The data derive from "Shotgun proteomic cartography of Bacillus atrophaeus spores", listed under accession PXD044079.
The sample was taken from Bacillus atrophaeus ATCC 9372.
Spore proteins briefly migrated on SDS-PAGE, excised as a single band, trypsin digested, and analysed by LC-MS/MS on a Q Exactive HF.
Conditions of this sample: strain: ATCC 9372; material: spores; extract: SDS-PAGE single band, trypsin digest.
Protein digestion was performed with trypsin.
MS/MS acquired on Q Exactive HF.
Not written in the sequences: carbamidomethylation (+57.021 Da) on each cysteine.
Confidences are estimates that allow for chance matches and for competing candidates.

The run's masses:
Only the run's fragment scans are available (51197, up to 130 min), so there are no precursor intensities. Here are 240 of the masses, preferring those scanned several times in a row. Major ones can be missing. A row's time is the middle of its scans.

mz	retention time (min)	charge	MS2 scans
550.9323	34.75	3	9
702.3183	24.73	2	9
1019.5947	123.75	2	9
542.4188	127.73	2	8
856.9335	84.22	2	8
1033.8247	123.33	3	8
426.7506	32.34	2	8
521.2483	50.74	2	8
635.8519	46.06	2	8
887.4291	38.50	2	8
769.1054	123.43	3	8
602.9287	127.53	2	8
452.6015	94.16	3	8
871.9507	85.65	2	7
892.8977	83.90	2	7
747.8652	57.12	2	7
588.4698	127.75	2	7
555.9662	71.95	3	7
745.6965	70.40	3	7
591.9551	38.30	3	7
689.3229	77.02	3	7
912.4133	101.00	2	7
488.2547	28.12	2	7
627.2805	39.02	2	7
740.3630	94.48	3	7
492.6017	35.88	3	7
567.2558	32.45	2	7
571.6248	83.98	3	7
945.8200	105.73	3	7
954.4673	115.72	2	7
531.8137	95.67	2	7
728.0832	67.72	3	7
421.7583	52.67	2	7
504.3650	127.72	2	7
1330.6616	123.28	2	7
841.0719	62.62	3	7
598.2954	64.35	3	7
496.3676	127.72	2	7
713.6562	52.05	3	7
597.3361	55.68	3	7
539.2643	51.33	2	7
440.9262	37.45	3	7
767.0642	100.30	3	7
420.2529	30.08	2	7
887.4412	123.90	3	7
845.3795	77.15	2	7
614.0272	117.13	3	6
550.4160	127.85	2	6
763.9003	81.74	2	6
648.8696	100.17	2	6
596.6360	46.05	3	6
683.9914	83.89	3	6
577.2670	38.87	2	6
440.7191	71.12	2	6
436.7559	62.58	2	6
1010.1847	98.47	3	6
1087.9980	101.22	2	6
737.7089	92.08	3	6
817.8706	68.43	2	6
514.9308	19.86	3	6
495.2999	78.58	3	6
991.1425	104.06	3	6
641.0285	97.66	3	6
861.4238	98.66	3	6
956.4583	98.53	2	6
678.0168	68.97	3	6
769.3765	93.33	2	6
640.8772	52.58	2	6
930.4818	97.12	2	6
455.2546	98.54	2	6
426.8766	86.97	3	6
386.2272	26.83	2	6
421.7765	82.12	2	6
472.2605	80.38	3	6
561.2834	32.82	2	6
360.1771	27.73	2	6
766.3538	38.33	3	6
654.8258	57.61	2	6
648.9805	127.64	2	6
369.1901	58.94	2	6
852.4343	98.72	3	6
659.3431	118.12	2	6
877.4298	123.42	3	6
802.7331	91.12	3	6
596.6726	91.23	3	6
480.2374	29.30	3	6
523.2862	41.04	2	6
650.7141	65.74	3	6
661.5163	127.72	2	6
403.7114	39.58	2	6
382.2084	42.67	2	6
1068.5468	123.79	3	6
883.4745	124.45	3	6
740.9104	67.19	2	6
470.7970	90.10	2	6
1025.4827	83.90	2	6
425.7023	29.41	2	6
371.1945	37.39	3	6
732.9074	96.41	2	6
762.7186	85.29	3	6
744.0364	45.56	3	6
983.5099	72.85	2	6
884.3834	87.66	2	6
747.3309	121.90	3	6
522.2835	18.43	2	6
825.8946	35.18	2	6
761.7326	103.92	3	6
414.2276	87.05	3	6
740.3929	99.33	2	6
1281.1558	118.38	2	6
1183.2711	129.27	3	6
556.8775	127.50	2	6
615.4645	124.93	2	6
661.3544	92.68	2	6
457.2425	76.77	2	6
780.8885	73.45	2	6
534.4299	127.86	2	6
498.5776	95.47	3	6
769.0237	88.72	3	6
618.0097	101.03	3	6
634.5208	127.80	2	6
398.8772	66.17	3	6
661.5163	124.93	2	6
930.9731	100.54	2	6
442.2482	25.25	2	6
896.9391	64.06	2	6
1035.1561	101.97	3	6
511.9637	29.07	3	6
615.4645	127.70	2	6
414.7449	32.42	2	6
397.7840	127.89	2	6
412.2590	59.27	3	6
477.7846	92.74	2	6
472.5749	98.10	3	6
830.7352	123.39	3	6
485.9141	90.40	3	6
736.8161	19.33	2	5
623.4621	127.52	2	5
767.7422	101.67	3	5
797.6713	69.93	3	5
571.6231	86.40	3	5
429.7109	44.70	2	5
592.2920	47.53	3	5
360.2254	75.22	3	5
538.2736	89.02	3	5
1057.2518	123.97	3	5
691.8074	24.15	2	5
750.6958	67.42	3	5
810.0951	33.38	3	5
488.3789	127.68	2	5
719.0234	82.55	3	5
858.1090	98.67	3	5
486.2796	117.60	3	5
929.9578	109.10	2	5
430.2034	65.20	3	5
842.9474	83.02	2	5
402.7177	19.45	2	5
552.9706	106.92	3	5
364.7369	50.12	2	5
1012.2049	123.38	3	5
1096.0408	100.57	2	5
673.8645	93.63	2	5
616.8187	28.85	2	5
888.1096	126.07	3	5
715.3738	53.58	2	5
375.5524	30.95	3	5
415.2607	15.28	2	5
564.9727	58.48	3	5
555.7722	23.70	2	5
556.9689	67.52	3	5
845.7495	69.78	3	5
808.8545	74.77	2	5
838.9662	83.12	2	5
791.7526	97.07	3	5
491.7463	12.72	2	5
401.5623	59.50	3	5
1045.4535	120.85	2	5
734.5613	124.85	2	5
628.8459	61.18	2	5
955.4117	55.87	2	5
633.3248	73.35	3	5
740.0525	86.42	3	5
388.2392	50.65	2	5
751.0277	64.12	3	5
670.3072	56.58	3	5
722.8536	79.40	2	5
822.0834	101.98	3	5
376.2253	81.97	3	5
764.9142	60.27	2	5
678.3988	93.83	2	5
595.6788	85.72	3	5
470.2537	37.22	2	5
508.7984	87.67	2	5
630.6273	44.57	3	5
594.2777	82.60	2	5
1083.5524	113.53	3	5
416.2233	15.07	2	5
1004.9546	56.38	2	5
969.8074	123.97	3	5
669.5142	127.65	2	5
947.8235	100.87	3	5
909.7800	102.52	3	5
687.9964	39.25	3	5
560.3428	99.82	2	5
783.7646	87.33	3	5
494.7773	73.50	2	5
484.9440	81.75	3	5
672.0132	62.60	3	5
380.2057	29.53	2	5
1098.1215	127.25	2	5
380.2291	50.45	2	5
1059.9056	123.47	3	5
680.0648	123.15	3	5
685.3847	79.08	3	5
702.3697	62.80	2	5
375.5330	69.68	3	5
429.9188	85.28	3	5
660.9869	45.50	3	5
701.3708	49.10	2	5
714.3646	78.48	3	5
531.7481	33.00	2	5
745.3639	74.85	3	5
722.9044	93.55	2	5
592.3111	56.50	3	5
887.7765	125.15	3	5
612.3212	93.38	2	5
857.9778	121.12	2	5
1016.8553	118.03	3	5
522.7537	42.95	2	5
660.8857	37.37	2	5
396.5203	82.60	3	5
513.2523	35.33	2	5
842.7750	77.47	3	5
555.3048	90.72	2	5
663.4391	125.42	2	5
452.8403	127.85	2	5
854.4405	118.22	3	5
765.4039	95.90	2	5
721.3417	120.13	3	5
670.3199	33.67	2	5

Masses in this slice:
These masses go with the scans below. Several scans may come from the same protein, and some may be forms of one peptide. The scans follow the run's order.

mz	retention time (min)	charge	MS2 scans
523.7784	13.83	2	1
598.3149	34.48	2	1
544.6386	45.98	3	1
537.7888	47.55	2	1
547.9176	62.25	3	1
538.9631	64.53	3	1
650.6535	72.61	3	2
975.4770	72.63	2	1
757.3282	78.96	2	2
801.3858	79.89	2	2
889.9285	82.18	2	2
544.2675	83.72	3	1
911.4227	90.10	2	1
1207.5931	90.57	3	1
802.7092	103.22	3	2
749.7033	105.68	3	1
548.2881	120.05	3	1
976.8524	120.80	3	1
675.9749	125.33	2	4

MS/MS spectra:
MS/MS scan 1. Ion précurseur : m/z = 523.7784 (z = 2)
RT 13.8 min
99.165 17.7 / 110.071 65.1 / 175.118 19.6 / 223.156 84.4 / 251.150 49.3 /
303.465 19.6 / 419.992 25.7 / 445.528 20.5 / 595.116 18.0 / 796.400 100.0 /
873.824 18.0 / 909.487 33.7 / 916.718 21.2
Matched peaks: {"immonium H": 110.071, "y1": 175.118, "a2": 223.156, "b2": 251.150, "y7": 796.400, "y8": 909.487}
Candidates, best first:
- HISVNPSHR (0.90)

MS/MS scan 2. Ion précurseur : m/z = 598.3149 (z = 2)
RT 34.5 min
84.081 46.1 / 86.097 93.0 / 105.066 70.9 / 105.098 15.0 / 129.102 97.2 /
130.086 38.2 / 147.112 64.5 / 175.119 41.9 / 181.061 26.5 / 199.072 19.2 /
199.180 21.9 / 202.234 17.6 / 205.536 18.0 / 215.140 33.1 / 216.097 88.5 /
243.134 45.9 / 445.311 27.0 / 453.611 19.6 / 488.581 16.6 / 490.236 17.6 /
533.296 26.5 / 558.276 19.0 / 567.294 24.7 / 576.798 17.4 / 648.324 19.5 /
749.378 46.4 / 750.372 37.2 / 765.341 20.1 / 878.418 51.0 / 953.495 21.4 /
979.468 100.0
Matched peaks: no ion series assigned
Candidates, best first: not identified

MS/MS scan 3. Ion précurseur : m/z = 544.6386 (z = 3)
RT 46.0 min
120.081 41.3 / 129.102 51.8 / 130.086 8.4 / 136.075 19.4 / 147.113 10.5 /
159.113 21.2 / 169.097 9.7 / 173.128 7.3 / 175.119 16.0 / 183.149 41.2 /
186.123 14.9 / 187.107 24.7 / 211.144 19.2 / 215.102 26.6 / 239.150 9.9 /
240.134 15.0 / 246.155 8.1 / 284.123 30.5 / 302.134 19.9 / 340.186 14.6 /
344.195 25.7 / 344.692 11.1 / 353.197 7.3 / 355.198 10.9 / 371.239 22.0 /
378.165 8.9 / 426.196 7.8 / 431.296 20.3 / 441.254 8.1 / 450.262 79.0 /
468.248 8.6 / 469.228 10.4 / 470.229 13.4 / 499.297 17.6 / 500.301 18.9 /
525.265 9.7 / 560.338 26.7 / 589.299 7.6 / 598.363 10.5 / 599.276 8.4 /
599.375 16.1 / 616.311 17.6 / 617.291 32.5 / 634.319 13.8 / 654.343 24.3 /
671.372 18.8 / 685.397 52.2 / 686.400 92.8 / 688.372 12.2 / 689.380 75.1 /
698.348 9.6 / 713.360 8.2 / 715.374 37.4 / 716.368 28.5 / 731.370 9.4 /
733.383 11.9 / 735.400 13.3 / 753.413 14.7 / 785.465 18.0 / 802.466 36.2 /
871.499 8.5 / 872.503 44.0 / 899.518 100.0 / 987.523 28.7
Matched peaks: {"b2-H2O++": 120.081, "y1-H2O": 129.102, "y1-NH3": 130.086, "y1": 147.113, "int. PL-CO": 183.149, "int. GK": 186.123, "int. PL": 211.144, "b2-H2O": 239.150, "b2-NH3": 240.134, "int. PLE": 340.186, "int. FVP": 344.195, "int. ETF": 378.165, "y4": 431.296, "y8-H2O++": 441.254, "y8++": 450.262, "int. PLEE": 469.228, "b4-NH3": 470.229, "y5": 560.338, "b5-H2O": 616.311, "b5-NH3": 617.291, "b5": 634.319, "int. PLEEGK": 654.343, "y6-H2O": 671.372, "y12++": 688.372, "y6": 689.380, "b6-H2O": 715.374, "b6": 733.383, "y7": 802.466, "y8": 899.518}
Candidates, best first:
- QKETFVPLEEGKVK (0.99)
Probable co-eluting peptide: VDSVSVQPVR/2 at m/z 543.30, with y1 175.119, b2 215.102, b3 302.134, y3 371.239, y4 499.297, y5 598.363, y6 685.397, y8 871.499

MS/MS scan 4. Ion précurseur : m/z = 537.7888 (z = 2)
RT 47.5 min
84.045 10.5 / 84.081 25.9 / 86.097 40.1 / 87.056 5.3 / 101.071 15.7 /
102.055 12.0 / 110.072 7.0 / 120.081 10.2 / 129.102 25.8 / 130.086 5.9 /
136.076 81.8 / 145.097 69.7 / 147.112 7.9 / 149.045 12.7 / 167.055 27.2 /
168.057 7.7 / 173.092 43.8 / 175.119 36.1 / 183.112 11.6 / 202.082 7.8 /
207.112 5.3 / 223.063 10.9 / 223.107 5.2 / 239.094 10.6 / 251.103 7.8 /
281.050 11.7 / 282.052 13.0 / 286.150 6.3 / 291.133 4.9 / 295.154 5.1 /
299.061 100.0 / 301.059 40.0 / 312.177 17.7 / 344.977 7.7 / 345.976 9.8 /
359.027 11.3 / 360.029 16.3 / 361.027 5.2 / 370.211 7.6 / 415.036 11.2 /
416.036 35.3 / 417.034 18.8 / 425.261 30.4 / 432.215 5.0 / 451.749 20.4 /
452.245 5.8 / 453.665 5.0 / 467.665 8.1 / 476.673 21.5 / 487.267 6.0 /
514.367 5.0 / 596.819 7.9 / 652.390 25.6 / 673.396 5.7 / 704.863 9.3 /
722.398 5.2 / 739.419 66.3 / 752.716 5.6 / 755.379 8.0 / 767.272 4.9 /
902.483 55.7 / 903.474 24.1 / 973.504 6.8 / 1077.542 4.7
Matched peaks: {"immonium L/I": 86.097, "immonium N": 87.056, "immonium H": 110.072, "immonium Y": 136.076, "a2": 145.097, "b2": 173.092, "y1": 175.119, "int. SN": 202.082, "int. YS-CO": 223.107, "int. YS": 251.103, "y2-NH3": 295.154, "y2": 312.177, "y6++": 370.211, "y3": 425.261, "y7++": 451.749, "y8++": 487.267, "y5": 652.390, "y6-NH3": 722.398, "y6": 739.419, "y7": 902.483}
Candidates, best first:
- TAYSNLLHR (0.99)

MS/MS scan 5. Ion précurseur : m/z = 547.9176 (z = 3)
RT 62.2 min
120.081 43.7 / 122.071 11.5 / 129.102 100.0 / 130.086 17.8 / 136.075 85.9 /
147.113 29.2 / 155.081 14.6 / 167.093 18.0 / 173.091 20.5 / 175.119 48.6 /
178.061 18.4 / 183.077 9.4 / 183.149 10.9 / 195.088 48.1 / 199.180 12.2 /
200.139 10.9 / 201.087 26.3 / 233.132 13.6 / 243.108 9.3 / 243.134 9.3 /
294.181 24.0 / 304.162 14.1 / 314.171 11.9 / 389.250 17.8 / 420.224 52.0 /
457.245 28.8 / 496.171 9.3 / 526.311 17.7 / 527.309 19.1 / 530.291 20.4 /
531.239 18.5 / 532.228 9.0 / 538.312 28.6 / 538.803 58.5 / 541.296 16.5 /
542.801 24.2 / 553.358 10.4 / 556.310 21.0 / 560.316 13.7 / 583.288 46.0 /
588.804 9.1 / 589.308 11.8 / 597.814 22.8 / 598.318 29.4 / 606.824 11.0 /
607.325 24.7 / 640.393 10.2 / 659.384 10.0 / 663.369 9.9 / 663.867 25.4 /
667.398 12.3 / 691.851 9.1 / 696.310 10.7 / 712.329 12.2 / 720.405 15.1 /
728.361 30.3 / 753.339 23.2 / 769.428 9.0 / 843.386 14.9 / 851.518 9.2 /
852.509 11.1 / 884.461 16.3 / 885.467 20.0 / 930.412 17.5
Matched peaks: {"immonium F": 120.081, "y1-H2O": 129.102, "y1-NH3": 130.086, "immonium Y": 136.075, "y1": 147.113, "y2": 294.181, "b4": 420.224, "y3": 457.245, "y4": 556.310, "b5": 583.288, "b6": 712.329, "y6": 728.361, "y7": 843.386, "y8": 930.412}
Candidates, best first:
- KGYAYESDGDVYFK (0.99)

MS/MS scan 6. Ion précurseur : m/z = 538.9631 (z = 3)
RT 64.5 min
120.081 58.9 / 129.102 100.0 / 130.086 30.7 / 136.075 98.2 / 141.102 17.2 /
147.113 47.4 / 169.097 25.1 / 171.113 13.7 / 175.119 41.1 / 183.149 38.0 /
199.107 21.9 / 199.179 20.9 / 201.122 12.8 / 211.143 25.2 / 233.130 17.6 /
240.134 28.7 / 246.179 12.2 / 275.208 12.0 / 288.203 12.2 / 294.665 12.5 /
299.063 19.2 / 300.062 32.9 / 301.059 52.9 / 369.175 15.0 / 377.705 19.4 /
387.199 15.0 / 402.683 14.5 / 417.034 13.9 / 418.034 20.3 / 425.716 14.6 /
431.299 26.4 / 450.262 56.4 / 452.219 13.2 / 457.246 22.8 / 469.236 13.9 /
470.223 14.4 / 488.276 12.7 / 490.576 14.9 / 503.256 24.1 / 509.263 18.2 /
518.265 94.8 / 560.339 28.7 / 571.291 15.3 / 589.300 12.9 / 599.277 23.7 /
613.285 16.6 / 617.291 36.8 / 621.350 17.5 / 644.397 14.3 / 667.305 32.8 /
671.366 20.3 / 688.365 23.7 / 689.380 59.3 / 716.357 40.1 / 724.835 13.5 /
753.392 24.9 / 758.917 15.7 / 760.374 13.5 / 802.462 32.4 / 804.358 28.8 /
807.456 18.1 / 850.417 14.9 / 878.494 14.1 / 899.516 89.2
Compared with scan 3, the neutral mass is about 17.03 Da lighter. Recurring here: that scan's y1, y4, y5, y6, y7, y8 and y8++. Moved by the same mass: that scan's b5 to 617.291, b6 to 716.357.
Matched peaks: {"immonium F": 120.081, "y1-H2O": 129.102, "y1-NH3": 130.086, "y1": 147.113, "b2": 240.134, "y2": 246.179, "b3": 369.175, "y4": 431.299, "y8++": 450.262, "b4": 470.223, "y5": 560.339, "a5": 589.300, "b5-H2O": 599.277, "b5": 617.291, "y6-H2O": 671.366, "a6": 688.365, "y6": 689.380, "b6": 716.357, "y7": 802.462, "y8": 899.516}
Candidates, best first:
- [-17.0265]-QKETFVPLEEGKVK (0.99)

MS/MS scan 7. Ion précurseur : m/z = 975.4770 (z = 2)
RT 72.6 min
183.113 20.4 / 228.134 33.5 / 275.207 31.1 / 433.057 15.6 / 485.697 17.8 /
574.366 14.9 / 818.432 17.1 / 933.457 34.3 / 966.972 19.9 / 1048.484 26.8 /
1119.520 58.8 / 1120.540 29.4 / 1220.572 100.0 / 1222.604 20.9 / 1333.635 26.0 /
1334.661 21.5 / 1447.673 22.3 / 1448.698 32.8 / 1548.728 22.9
Matched peaks: {"b2": 228.134, "y2": 275.207, "y4": 574.366, "y6": 818.432, "y7": 933.457, "y8": 1048.484, "y9": 1119.520, "y10": 1220.572, "y11": 1333.635, "y12": 1447.673, "y13": 1548.728}
Candidates, best first:
- LNSSTNLTADDDEWLKK (0.99)

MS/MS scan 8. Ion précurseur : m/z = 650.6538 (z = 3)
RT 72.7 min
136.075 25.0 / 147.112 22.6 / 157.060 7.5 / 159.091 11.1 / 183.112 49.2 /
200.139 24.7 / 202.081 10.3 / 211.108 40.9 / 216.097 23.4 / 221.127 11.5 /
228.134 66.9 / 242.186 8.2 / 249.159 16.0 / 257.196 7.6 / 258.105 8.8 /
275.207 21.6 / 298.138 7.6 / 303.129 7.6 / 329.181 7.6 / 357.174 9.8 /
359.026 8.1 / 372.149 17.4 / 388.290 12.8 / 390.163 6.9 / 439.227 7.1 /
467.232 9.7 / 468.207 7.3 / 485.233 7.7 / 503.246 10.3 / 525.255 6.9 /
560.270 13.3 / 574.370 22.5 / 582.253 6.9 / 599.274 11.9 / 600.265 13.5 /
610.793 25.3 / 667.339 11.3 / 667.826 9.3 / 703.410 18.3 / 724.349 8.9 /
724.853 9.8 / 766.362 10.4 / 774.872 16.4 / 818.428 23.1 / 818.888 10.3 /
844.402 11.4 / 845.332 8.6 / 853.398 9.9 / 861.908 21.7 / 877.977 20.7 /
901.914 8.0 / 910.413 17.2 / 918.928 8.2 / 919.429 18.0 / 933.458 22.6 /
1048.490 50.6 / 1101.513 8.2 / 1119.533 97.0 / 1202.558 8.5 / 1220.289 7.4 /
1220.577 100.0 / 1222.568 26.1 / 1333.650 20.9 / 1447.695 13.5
The same neutral mass as scan 7, in a different charge state and at about the same time. Recurring here: scan 7's y4, y6, y7, y8, y9, y10, y11 and y12.
Matched peaks: {"y1": 147.112, "immonium W": 159.091, "a2": 200.139, "int. NS": 202.081, "b2-NH3": 211.108, "int. TN": 216.097, "b2": 228.134, "int. LK": 242.186, "y2-H2O": 257.196, "y2": 275.207, "b3-NH3": 298.138, "int. STN": 303.129, "int. TNL": 329.181, "y3": 388.290, "int. NSST": 390.163, "y7++": 467.232, "b5-H2O": 485.233, "b5": 503.246, "y9++": 560.270, "y4": 574.370, "b6-H2O": 599.274, "b6-NH3": 600.265, "y10++": 610.793, "y11++": 667.339, "y5": 703.410, "y12++": 724.349, "y12++ isotope": 724.853, "y13-NH3++": 766.362, "y13++": 774.872, "y6": 818.428, "y15-NH3++": 853.398, "y15++": 861.908, "y16-NH3++": 910.413, "y16++": 918.928, "y7": 933.458, "y8": 1048.490, "y9-H2O": 1101.513, "y9": 1119.533, "y10-H2O": 1202.558, "y10": 1220.577, "y11": 1333.650, "y12": 1447.695}
Candidates, best first:
- LNSSTNLTADDDEWLKK (0.99)

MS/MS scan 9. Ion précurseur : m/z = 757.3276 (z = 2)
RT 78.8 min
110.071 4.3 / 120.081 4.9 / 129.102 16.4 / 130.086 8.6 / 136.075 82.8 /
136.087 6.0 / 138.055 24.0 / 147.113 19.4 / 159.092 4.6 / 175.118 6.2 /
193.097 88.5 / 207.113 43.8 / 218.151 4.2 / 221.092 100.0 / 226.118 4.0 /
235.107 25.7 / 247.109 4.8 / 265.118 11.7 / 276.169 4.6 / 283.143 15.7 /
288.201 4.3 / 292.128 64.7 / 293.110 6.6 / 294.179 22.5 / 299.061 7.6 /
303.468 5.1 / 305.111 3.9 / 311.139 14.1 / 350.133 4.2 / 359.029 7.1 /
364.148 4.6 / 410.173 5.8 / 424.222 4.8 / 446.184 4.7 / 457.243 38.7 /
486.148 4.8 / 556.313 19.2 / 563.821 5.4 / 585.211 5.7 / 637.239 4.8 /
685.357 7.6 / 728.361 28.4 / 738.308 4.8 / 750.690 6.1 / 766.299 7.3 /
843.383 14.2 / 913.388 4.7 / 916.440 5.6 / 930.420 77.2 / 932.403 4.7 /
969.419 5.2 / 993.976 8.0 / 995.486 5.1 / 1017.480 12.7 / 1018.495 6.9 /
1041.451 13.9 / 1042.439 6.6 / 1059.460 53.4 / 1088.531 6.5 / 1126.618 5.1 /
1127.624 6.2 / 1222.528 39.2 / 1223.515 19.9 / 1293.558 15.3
Against scan 5, this peptide measures about 128.09 Da lighter. Shared peaks include scan 5's y1, y2, y3, y4, y6, y7 and y8. Shifted by that mass: scan 5's b4 to 292.128 (b3 here).
Matched peaks: {"immonium F": 120.081, "y1-H2O": 129.102, "y1-NH3": 130.086, "immonium Y": 136.075, "y1": 147.113, "a2": 193.097, "int. YA-CO": 207.113, "b2": 221.092, "int. YA": 235.107, "int. YE-CO": 265.118, "y2-H2O": 276.169, "int. YF-CO": 283.143, "b3": 292.128, "int. YE": 293.110, "y2": 294.179, "int. YF": 311.139, "int. AYE": 364.148, "y3": 457.243, "y4": 556.313, "y6": 728.361, "y7": 843.383, "y8-NH3": 913.388, "y8": 930.420, "y9-H2O": 1041.451, "y9-NH3": 1042.439, "y9": 1059.460, "y10": 1222.528, "y11": 1293.558}
Candidates, best first:
- GYAYESDGDVYFK (0.99)

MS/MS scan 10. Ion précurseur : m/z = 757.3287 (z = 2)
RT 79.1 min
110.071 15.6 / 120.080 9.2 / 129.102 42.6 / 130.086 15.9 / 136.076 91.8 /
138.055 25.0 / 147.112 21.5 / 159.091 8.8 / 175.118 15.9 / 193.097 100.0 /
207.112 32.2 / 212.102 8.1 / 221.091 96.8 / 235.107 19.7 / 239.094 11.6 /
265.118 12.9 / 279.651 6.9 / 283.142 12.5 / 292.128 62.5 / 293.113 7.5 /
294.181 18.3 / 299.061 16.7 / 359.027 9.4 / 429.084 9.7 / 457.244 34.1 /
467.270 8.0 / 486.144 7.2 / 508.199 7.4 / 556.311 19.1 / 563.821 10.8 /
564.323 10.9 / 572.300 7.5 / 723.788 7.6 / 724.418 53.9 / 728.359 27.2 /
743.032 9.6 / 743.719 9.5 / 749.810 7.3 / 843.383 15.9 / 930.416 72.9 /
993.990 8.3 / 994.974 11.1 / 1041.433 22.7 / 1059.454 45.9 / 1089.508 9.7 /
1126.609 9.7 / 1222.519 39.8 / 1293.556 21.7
Same precursor as scan 9 and at about the same time. Recurring here: scan 9's y3, y4, y6, y7, y8, y9, y10 and y11.
Matched peaks: {"immonium F": 120.080, "y1-H2O": 129.102, "y1-NH3": 130.086, "immonium Y": 136.076, "y1": 147.112, "a2": 193.097, "int. YA-CO": 207.112, "b2": 221.091, "int. YA": 235.107, "int. YE-CO": 265.118, "b3": 292.128, "int. YE": 293.113, "y2": 294.181, "y3": 457.244, "y4": 556.311, "y6": 728.359, "y7": 843.383, "y8": 930.416, "y9": 1059.454, "y10": 1222.519, "y11": 1293.556}
Candidates, best first:
- GYAYESDGDVYFK (0.99)

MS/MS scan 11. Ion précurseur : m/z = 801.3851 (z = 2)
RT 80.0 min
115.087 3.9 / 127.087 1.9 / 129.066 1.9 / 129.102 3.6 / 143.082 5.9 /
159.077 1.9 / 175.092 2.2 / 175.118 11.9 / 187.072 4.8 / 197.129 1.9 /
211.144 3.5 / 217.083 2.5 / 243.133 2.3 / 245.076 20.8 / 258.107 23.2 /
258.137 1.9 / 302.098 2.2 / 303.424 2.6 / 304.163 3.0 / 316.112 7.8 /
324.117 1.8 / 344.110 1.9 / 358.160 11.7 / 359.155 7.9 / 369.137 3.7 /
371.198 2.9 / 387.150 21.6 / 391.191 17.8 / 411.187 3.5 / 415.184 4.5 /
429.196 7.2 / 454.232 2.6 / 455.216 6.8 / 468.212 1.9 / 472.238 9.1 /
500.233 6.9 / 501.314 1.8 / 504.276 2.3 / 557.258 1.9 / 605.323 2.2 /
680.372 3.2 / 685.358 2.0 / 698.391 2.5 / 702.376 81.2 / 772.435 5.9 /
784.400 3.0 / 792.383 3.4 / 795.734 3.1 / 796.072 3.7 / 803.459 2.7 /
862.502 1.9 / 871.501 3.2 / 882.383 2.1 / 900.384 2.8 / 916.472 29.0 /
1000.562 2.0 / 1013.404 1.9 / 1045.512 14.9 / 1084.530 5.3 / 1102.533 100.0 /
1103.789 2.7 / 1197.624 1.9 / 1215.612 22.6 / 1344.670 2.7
Matched peaks: {"a2": 115.087, "b2": 143.082, "int. AD-CO": 159.077, "y1": 175.118, "int. AD": 187.072, "int. VP": 197.129, "int. SE": 217.083, "int. EL": 243.133, "int. DE": 245.076, "b3": 258.107, "int. GED": 302.098, "y2": 304.163, "int. ADE": 316.112, "int. DEL": 358.160, "a4": 359.155, "b4-H2O": 369.137, "b4": 387.150, "y3": 391.191, "int. DELG": 415.184, "int. ADEL": 429.196, "a5": 472.238, "b5": 500.233, "y4": 504.276, "b6": 557.258, "y5": 605.323, "y6": 702.376, "precursor-H2O++": 792.383, "b9-H2O": 882.383, "b9": 900.384, "y8": 916.472, "y9": 1045.512, "y10-H2O": 1084.530, "y10": 1102.533, "y11": 1215.612, "y12": 1344.670}
Candidates, best first:
- AADELGEDVPTISER (0.99)

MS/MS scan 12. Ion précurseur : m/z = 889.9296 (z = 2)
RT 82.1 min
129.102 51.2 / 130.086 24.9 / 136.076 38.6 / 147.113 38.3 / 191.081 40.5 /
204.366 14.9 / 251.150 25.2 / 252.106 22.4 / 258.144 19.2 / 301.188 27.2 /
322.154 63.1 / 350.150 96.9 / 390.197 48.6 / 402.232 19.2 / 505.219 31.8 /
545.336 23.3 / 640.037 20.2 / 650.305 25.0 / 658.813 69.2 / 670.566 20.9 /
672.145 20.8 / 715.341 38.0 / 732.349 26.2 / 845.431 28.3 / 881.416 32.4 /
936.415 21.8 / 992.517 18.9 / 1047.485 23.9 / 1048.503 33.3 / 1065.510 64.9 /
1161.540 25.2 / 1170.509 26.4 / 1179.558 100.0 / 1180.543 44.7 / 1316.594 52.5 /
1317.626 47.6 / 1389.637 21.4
Matched peaks: {"y1-H2O": 129.102, "y1-NH3": 130.086, "immonium Y": 136.076, "y1": 147.113, "int. LH": 251.150, "int. HN": 252.106, "y2-H2O": 258.144, "a2": 322.154, "b2": 350.150, "y3": 390.197, "y4": 505.219, "y11-NH3++": 650.305, "y11++": 658.813, "y12++": 715.341, "y6": 732.349, "y7": 845.431, "precursor-NH3++": 881.416, "b8": 1047.485, "y9-NH3": 1048.503, "y9": 1065.510, "b9": 1161.540, "y10": 1179.558, "y11": 1316.594, "b11": 1389.637}
Candidates, best first:
- YWLHNGYINIDNEK (0.99)

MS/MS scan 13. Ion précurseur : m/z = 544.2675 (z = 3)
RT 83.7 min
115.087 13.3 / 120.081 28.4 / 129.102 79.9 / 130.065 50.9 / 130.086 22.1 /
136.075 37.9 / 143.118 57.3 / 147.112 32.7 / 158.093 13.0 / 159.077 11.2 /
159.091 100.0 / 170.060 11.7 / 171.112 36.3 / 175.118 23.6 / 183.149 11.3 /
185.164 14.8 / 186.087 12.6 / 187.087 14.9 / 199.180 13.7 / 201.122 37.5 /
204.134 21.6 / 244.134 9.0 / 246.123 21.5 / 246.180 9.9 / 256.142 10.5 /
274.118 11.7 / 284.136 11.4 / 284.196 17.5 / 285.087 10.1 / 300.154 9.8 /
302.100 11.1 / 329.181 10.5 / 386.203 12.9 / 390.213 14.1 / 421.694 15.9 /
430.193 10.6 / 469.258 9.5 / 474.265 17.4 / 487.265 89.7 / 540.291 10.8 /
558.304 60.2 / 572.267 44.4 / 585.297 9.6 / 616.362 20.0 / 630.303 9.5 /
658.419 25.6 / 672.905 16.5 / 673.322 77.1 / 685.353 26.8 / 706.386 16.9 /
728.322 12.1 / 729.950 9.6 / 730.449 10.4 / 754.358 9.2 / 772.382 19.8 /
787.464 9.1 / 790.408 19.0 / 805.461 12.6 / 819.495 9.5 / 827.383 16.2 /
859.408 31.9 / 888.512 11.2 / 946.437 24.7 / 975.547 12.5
Matched peaks: {"a2": 115.087, "y1-H2O": 129.102, "y1-NH3": 130.086, "y1": 147.112, "immonium W": 159.091, "int. IS": 201.122, "y2": 204.134, "y4++": 244.134, "int. SW-CO": 246.123, "int. PW-CO": 256.142, "int. SW": 274.118, "int. PW": 284.136, "int. GEI": 300.154, "int. DGE": 302.100, "b4": 386.203, "y3": 390.213, "y7-NH3++": 421.694, "int. KDGE": 430.193, "y4-H2O": 469.258, "y4": 487.265, "y5": 558.304, "b6": 572.267, "y6": 673.322, "b7": 685.353, "b8": 772.382, "y7": 859.408, "y8": 946.437}
Candidates, best first:
- AAKDGEISWDAPWGK (0.99)
Probable co-eluting peptide: DRPEETVVSTVMLR/3 at m/z 544.62, with y1 175.118, y6 706.386, b6 728.322, y7 805.461, b7 827.383

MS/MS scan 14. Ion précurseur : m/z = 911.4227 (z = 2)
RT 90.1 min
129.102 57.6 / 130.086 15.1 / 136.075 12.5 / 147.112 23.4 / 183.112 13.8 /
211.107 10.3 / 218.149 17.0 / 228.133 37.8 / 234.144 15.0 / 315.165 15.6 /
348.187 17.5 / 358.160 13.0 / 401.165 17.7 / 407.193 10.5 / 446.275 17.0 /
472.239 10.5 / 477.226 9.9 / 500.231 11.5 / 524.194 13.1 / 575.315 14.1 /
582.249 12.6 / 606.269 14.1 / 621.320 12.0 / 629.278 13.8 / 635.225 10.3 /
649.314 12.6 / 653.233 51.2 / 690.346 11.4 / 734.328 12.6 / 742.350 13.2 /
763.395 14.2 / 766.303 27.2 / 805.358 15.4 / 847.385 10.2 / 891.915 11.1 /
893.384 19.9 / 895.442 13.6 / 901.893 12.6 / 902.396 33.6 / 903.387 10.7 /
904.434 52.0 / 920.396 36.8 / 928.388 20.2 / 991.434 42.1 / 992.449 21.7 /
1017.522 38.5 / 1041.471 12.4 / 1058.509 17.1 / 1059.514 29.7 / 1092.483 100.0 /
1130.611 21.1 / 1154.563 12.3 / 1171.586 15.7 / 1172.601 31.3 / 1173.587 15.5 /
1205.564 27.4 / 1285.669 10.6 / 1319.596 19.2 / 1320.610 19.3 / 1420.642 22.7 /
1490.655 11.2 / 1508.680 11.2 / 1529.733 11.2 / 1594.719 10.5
Compared with scan 7, this peptide measures about 128.11 Da lighter. The peaks in common include that scan's b2. Shifted by that mass: scan 7's y8 to 920.396 (y7 here), y9 to 991.434 (y8 here), y10 to 1092.483 (y9 here), y13 to 1420.642 (y12 here).
Matched peaks: {"y1-H2O": 129.102, "y1-NH3": 130.086, "y1": 147.112, "b2-NH3": 211.107, "b2": 228.133, "b3": 315.165, "y3": 446.275, "y4": 575.315, "y5": 690.346, "y7": 920.396, "y8": 991.434, "y9": 1092.483, "y10": 1205.564, "y11": 1319.596, "y11 isotope": 1320.610, "y12": 1420.642, "y13-NH3": 1490.655, "y14": 1594.719}
Candidates, best first:
- LNSSTNLTADDDEWLK (0.90)

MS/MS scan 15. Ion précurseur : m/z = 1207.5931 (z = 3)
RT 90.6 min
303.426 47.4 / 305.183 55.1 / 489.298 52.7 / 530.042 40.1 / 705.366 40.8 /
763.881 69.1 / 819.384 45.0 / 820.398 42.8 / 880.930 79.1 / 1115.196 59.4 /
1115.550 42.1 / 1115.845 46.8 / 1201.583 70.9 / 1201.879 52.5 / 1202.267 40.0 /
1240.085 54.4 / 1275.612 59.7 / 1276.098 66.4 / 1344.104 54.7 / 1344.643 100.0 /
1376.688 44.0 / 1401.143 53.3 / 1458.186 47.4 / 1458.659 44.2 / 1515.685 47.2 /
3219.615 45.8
Matched peaks: {"y3": 305.183, "y5": 489.298, "y7": 705.366, "y14++": 763.881, "b7": 819.384, "y16++": 880.930, "b20++": 1115.550, "y23++": 1240.085, "y24++": 1275.612, "y27++": 1458.186}
Candidates, best first:
- YLGEQIDIHAGGQDLTFPHHENEIAQSEALTGK selected as M+2 (0.90)

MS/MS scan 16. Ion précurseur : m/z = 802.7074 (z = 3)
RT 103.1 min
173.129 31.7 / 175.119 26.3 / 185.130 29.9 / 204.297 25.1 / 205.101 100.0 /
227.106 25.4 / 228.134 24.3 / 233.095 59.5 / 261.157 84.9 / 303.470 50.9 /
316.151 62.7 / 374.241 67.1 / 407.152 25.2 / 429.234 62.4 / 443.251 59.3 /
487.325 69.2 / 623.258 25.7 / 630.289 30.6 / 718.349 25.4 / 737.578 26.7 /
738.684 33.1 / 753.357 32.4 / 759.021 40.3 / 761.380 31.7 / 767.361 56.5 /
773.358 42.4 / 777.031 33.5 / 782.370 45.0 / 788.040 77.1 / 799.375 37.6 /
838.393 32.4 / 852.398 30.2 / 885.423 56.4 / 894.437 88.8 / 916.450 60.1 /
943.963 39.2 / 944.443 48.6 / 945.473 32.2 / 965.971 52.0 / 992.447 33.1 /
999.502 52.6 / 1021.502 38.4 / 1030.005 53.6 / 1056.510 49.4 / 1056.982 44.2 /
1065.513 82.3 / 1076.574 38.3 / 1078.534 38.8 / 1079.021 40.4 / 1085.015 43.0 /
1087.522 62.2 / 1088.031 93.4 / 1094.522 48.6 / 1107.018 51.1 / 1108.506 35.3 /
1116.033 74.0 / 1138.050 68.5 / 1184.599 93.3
Matched peaks: no ion series assigned
Candidates, best first: unassigned

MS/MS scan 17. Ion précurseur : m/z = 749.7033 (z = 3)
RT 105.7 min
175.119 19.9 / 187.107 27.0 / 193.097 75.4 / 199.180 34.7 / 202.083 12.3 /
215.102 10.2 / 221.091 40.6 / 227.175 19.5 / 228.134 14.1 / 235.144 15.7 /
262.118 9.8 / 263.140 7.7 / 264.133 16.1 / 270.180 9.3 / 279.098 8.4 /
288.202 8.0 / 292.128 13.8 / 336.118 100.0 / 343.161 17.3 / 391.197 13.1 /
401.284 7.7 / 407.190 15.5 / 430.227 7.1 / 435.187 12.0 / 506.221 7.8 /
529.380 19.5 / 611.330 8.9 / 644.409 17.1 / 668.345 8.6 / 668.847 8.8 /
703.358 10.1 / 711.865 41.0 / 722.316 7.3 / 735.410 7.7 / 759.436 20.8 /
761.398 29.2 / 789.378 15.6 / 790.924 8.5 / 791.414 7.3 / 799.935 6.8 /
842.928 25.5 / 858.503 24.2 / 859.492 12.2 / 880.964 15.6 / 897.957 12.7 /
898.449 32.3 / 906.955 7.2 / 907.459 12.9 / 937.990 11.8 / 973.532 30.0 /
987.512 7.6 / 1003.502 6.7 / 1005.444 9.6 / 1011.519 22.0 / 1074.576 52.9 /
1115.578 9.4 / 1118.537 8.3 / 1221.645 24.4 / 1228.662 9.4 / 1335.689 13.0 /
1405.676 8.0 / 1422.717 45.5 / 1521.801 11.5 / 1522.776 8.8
Matched peaks: {"y1": 175.119, "int. VS": 187.107, "a2": 193.097, "int. LI-CO": 199.180, "int. SN": 202.083, "int. DV": 215.102, "b2": 221.091, "int. LI": 227.175, "int. VQ": 228.134, "int. YV-CO": 235.144, "int. NF": 262.118, "int. YV": 263.140, "int. QY-CO": 264.133, "int. YD": 279.098, "y2": 288.202, "int. QY": 292.128, "b3": 336.118, "int. DVQ": 343.161, "int. VQY": 391.197, "y3": 401.284, "a4": 407.190, "b4": 435.187, "int. YDVQ": 506.221, "y4": 529.380, "y10++": 611.330, "y5": 644.409, "y11++": 668.345, "y11++ isotope": 668.847, "y12++": 711.865, "y6": 759.436, "y13++": 761.398, "y14++": 842.928, "y7": 858.503, "y15-H2O++": 897.957, "y15-NH3++": 898.449, "y15++": 906.955, "y15++ isotope": 907.459, "y8": 973.532, "y9": 1074.576, "y10": 1221.645, "y11": 1335.689, "y12": 1422.717, "y13": 1521.801}
Candidates, best first:
- GYDVQYVSNFTDVDDKLIR (0.99)

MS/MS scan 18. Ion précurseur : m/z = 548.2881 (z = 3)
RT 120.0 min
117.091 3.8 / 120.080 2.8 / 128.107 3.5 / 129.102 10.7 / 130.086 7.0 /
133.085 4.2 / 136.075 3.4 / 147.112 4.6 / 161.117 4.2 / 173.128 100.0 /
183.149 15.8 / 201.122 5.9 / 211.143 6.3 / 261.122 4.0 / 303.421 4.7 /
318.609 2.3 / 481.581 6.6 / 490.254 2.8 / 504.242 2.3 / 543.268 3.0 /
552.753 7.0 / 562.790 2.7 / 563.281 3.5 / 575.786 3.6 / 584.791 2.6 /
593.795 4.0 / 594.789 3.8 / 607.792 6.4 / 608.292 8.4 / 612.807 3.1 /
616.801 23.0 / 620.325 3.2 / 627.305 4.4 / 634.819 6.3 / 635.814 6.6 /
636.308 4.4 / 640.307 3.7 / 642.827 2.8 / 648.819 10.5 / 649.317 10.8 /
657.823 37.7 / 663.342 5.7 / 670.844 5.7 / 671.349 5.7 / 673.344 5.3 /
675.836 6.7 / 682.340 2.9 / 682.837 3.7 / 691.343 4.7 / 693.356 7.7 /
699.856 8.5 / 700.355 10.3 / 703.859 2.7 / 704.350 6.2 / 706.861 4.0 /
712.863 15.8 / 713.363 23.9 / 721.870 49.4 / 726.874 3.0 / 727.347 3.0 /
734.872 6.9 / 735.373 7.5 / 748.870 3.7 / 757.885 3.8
Matched peaks: no ion series assigned
Candidates, best first: no confident match

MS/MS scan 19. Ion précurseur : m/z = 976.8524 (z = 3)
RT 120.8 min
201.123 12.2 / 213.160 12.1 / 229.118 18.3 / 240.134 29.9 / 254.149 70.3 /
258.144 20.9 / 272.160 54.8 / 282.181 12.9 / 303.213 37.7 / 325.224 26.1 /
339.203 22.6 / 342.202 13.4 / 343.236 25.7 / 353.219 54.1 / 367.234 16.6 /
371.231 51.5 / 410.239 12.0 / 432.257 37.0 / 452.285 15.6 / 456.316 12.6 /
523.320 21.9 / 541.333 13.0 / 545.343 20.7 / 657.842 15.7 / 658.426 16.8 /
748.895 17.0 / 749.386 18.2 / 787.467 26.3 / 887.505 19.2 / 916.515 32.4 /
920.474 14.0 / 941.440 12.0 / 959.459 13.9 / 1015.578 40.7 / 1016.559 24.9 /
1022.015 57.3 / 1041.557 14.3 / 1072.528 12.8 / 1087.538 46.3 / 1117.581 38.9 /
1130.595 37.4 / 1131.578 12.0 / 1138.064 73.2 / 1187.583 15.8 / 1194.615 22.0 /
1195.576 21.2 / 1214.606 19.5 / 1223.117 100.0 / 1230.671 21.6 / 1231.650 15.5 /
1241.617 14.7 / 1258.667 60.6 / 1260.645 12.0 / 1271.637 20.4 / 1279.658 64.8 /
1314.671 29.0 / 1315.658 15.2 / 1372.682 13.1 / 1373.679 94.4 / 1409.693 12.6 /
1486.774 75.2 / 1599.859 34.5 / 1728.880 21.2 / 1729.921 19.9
Matched peaks: {"int. LD-CO": 201.123, "int. VL": 213.160, "int. LD": 229.118, "int. EK-H2O": 240.134, "b3-H2O": 254.149, "int. EK": 258.144, "b3": 272.160, "y2": 303.213, "int. LLD": 342.202, "a4": 343.236, "b4-H2O": 353.219, "b4": 371.231, "y3": 432.257, "b6-H2O": 523.320, "b6": 541.333, "y4": 545.343, "y5": 658.426, "y6": 787.467, "y7": 916.515, "y15-NH3++": 920.474, "y8": 1015.578, "y17++": 1022.015, "y18++": 1087.538, "y9": 1130.595, "y19++": 1138.064, "y20++": 1194.615, "y21-NH3++": 1214.606, "y21++": 1223.117, "y10-NH3": 1241.617, "y10": 1258.667, "y22++": 1279.658, "y24++": 1372.682, "y11": 1373.679, "y12": 1486.774, "y13": 1599.859, "y14": 1728.880}
Candidates, best first:
- IASVLGLTMGEQELLDQDVEELIEKR (0.90)

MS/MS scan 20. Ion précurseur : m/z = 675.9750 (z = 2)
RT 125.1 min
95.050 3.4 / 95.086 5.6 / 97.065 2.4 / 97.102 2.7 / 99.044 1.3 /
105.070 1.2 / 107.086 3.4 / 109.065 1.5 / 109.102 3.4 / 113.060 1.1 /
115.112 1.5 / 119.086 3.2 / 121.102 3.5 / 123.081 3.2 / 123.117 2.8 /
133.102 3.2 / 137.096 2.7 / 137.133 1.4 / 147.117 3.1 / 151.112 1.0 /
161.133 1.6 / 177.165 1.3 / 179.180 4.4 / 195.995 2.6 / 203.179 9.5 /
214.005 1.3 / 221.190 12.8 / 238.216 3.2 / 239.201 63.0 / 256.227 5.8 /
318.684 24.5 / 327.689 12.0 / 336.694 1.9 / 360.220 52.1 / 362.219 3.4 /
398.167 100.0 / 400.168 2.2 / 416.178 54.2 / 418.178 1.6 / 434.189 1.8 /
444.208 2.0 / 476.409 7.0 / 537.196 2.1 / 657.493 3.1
Matched peaks: no ion series assigned
Candidates, best first: unassigned

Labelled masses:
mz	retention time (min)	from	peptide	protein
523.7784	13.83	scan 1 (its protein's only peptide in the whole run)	HISVNPSHR	Acetyltransferase (A0ABM5LYR7) (rests on one peptide)
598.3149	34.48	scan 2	unlabelled	-
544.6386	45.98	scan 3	QKETFVPLEEGKVK	cysS
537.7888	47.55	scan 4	TAYSNLLHR	cysS
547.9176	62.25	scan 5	KGYAYESDGDVYFK	cysS
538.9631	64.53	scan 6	[-17.0265]-QKETFVPLEEGKVK	cysS
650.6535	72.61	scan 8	LNSSTNLTADDDEWLKK	cysS
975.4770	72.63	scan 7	LNSSTNLTADDDEWLKK	cysS
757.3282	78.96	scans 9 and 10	GYAYESDGDVYFK	cysS
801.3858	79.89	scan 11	AADELGEDVPTISER	cysS
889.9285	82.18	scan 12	YWLHNGYINIDNEK	cysS
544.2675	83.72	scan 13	AAKDGEISWDAPWGK	cysS
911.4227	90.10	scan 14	LNSSTNLTADDDEWLK	cysS
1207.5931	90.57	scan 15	YLGEQIDIHAGGQDLTFPHHENEIAQSEALTGK selected as M+2	cysS
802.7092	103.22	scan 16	unlabelled	-
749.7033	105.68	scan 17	GYDVQYVSNFTDVDDKLIR	cysS
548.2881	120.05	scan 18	unlabelled	-
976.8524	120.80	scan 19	IASVLGLTMGEQELLDQDVEELIEKR	cysS
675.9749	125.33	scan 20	unlabelled	-

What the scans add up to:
- Scans 3, 4, 5, 6, 7, 8, 9, 10, 11, 12, 13, 14, 15, 17 and 19: 12 peptides of Cysteine--tRNA ligase (cysS, A0ABM5M3E5). These scans cover residues 12-25, 59-92, 132-145, 186-200, 216-248, 253-266, 321-346 and 402-427 of its 466 residues.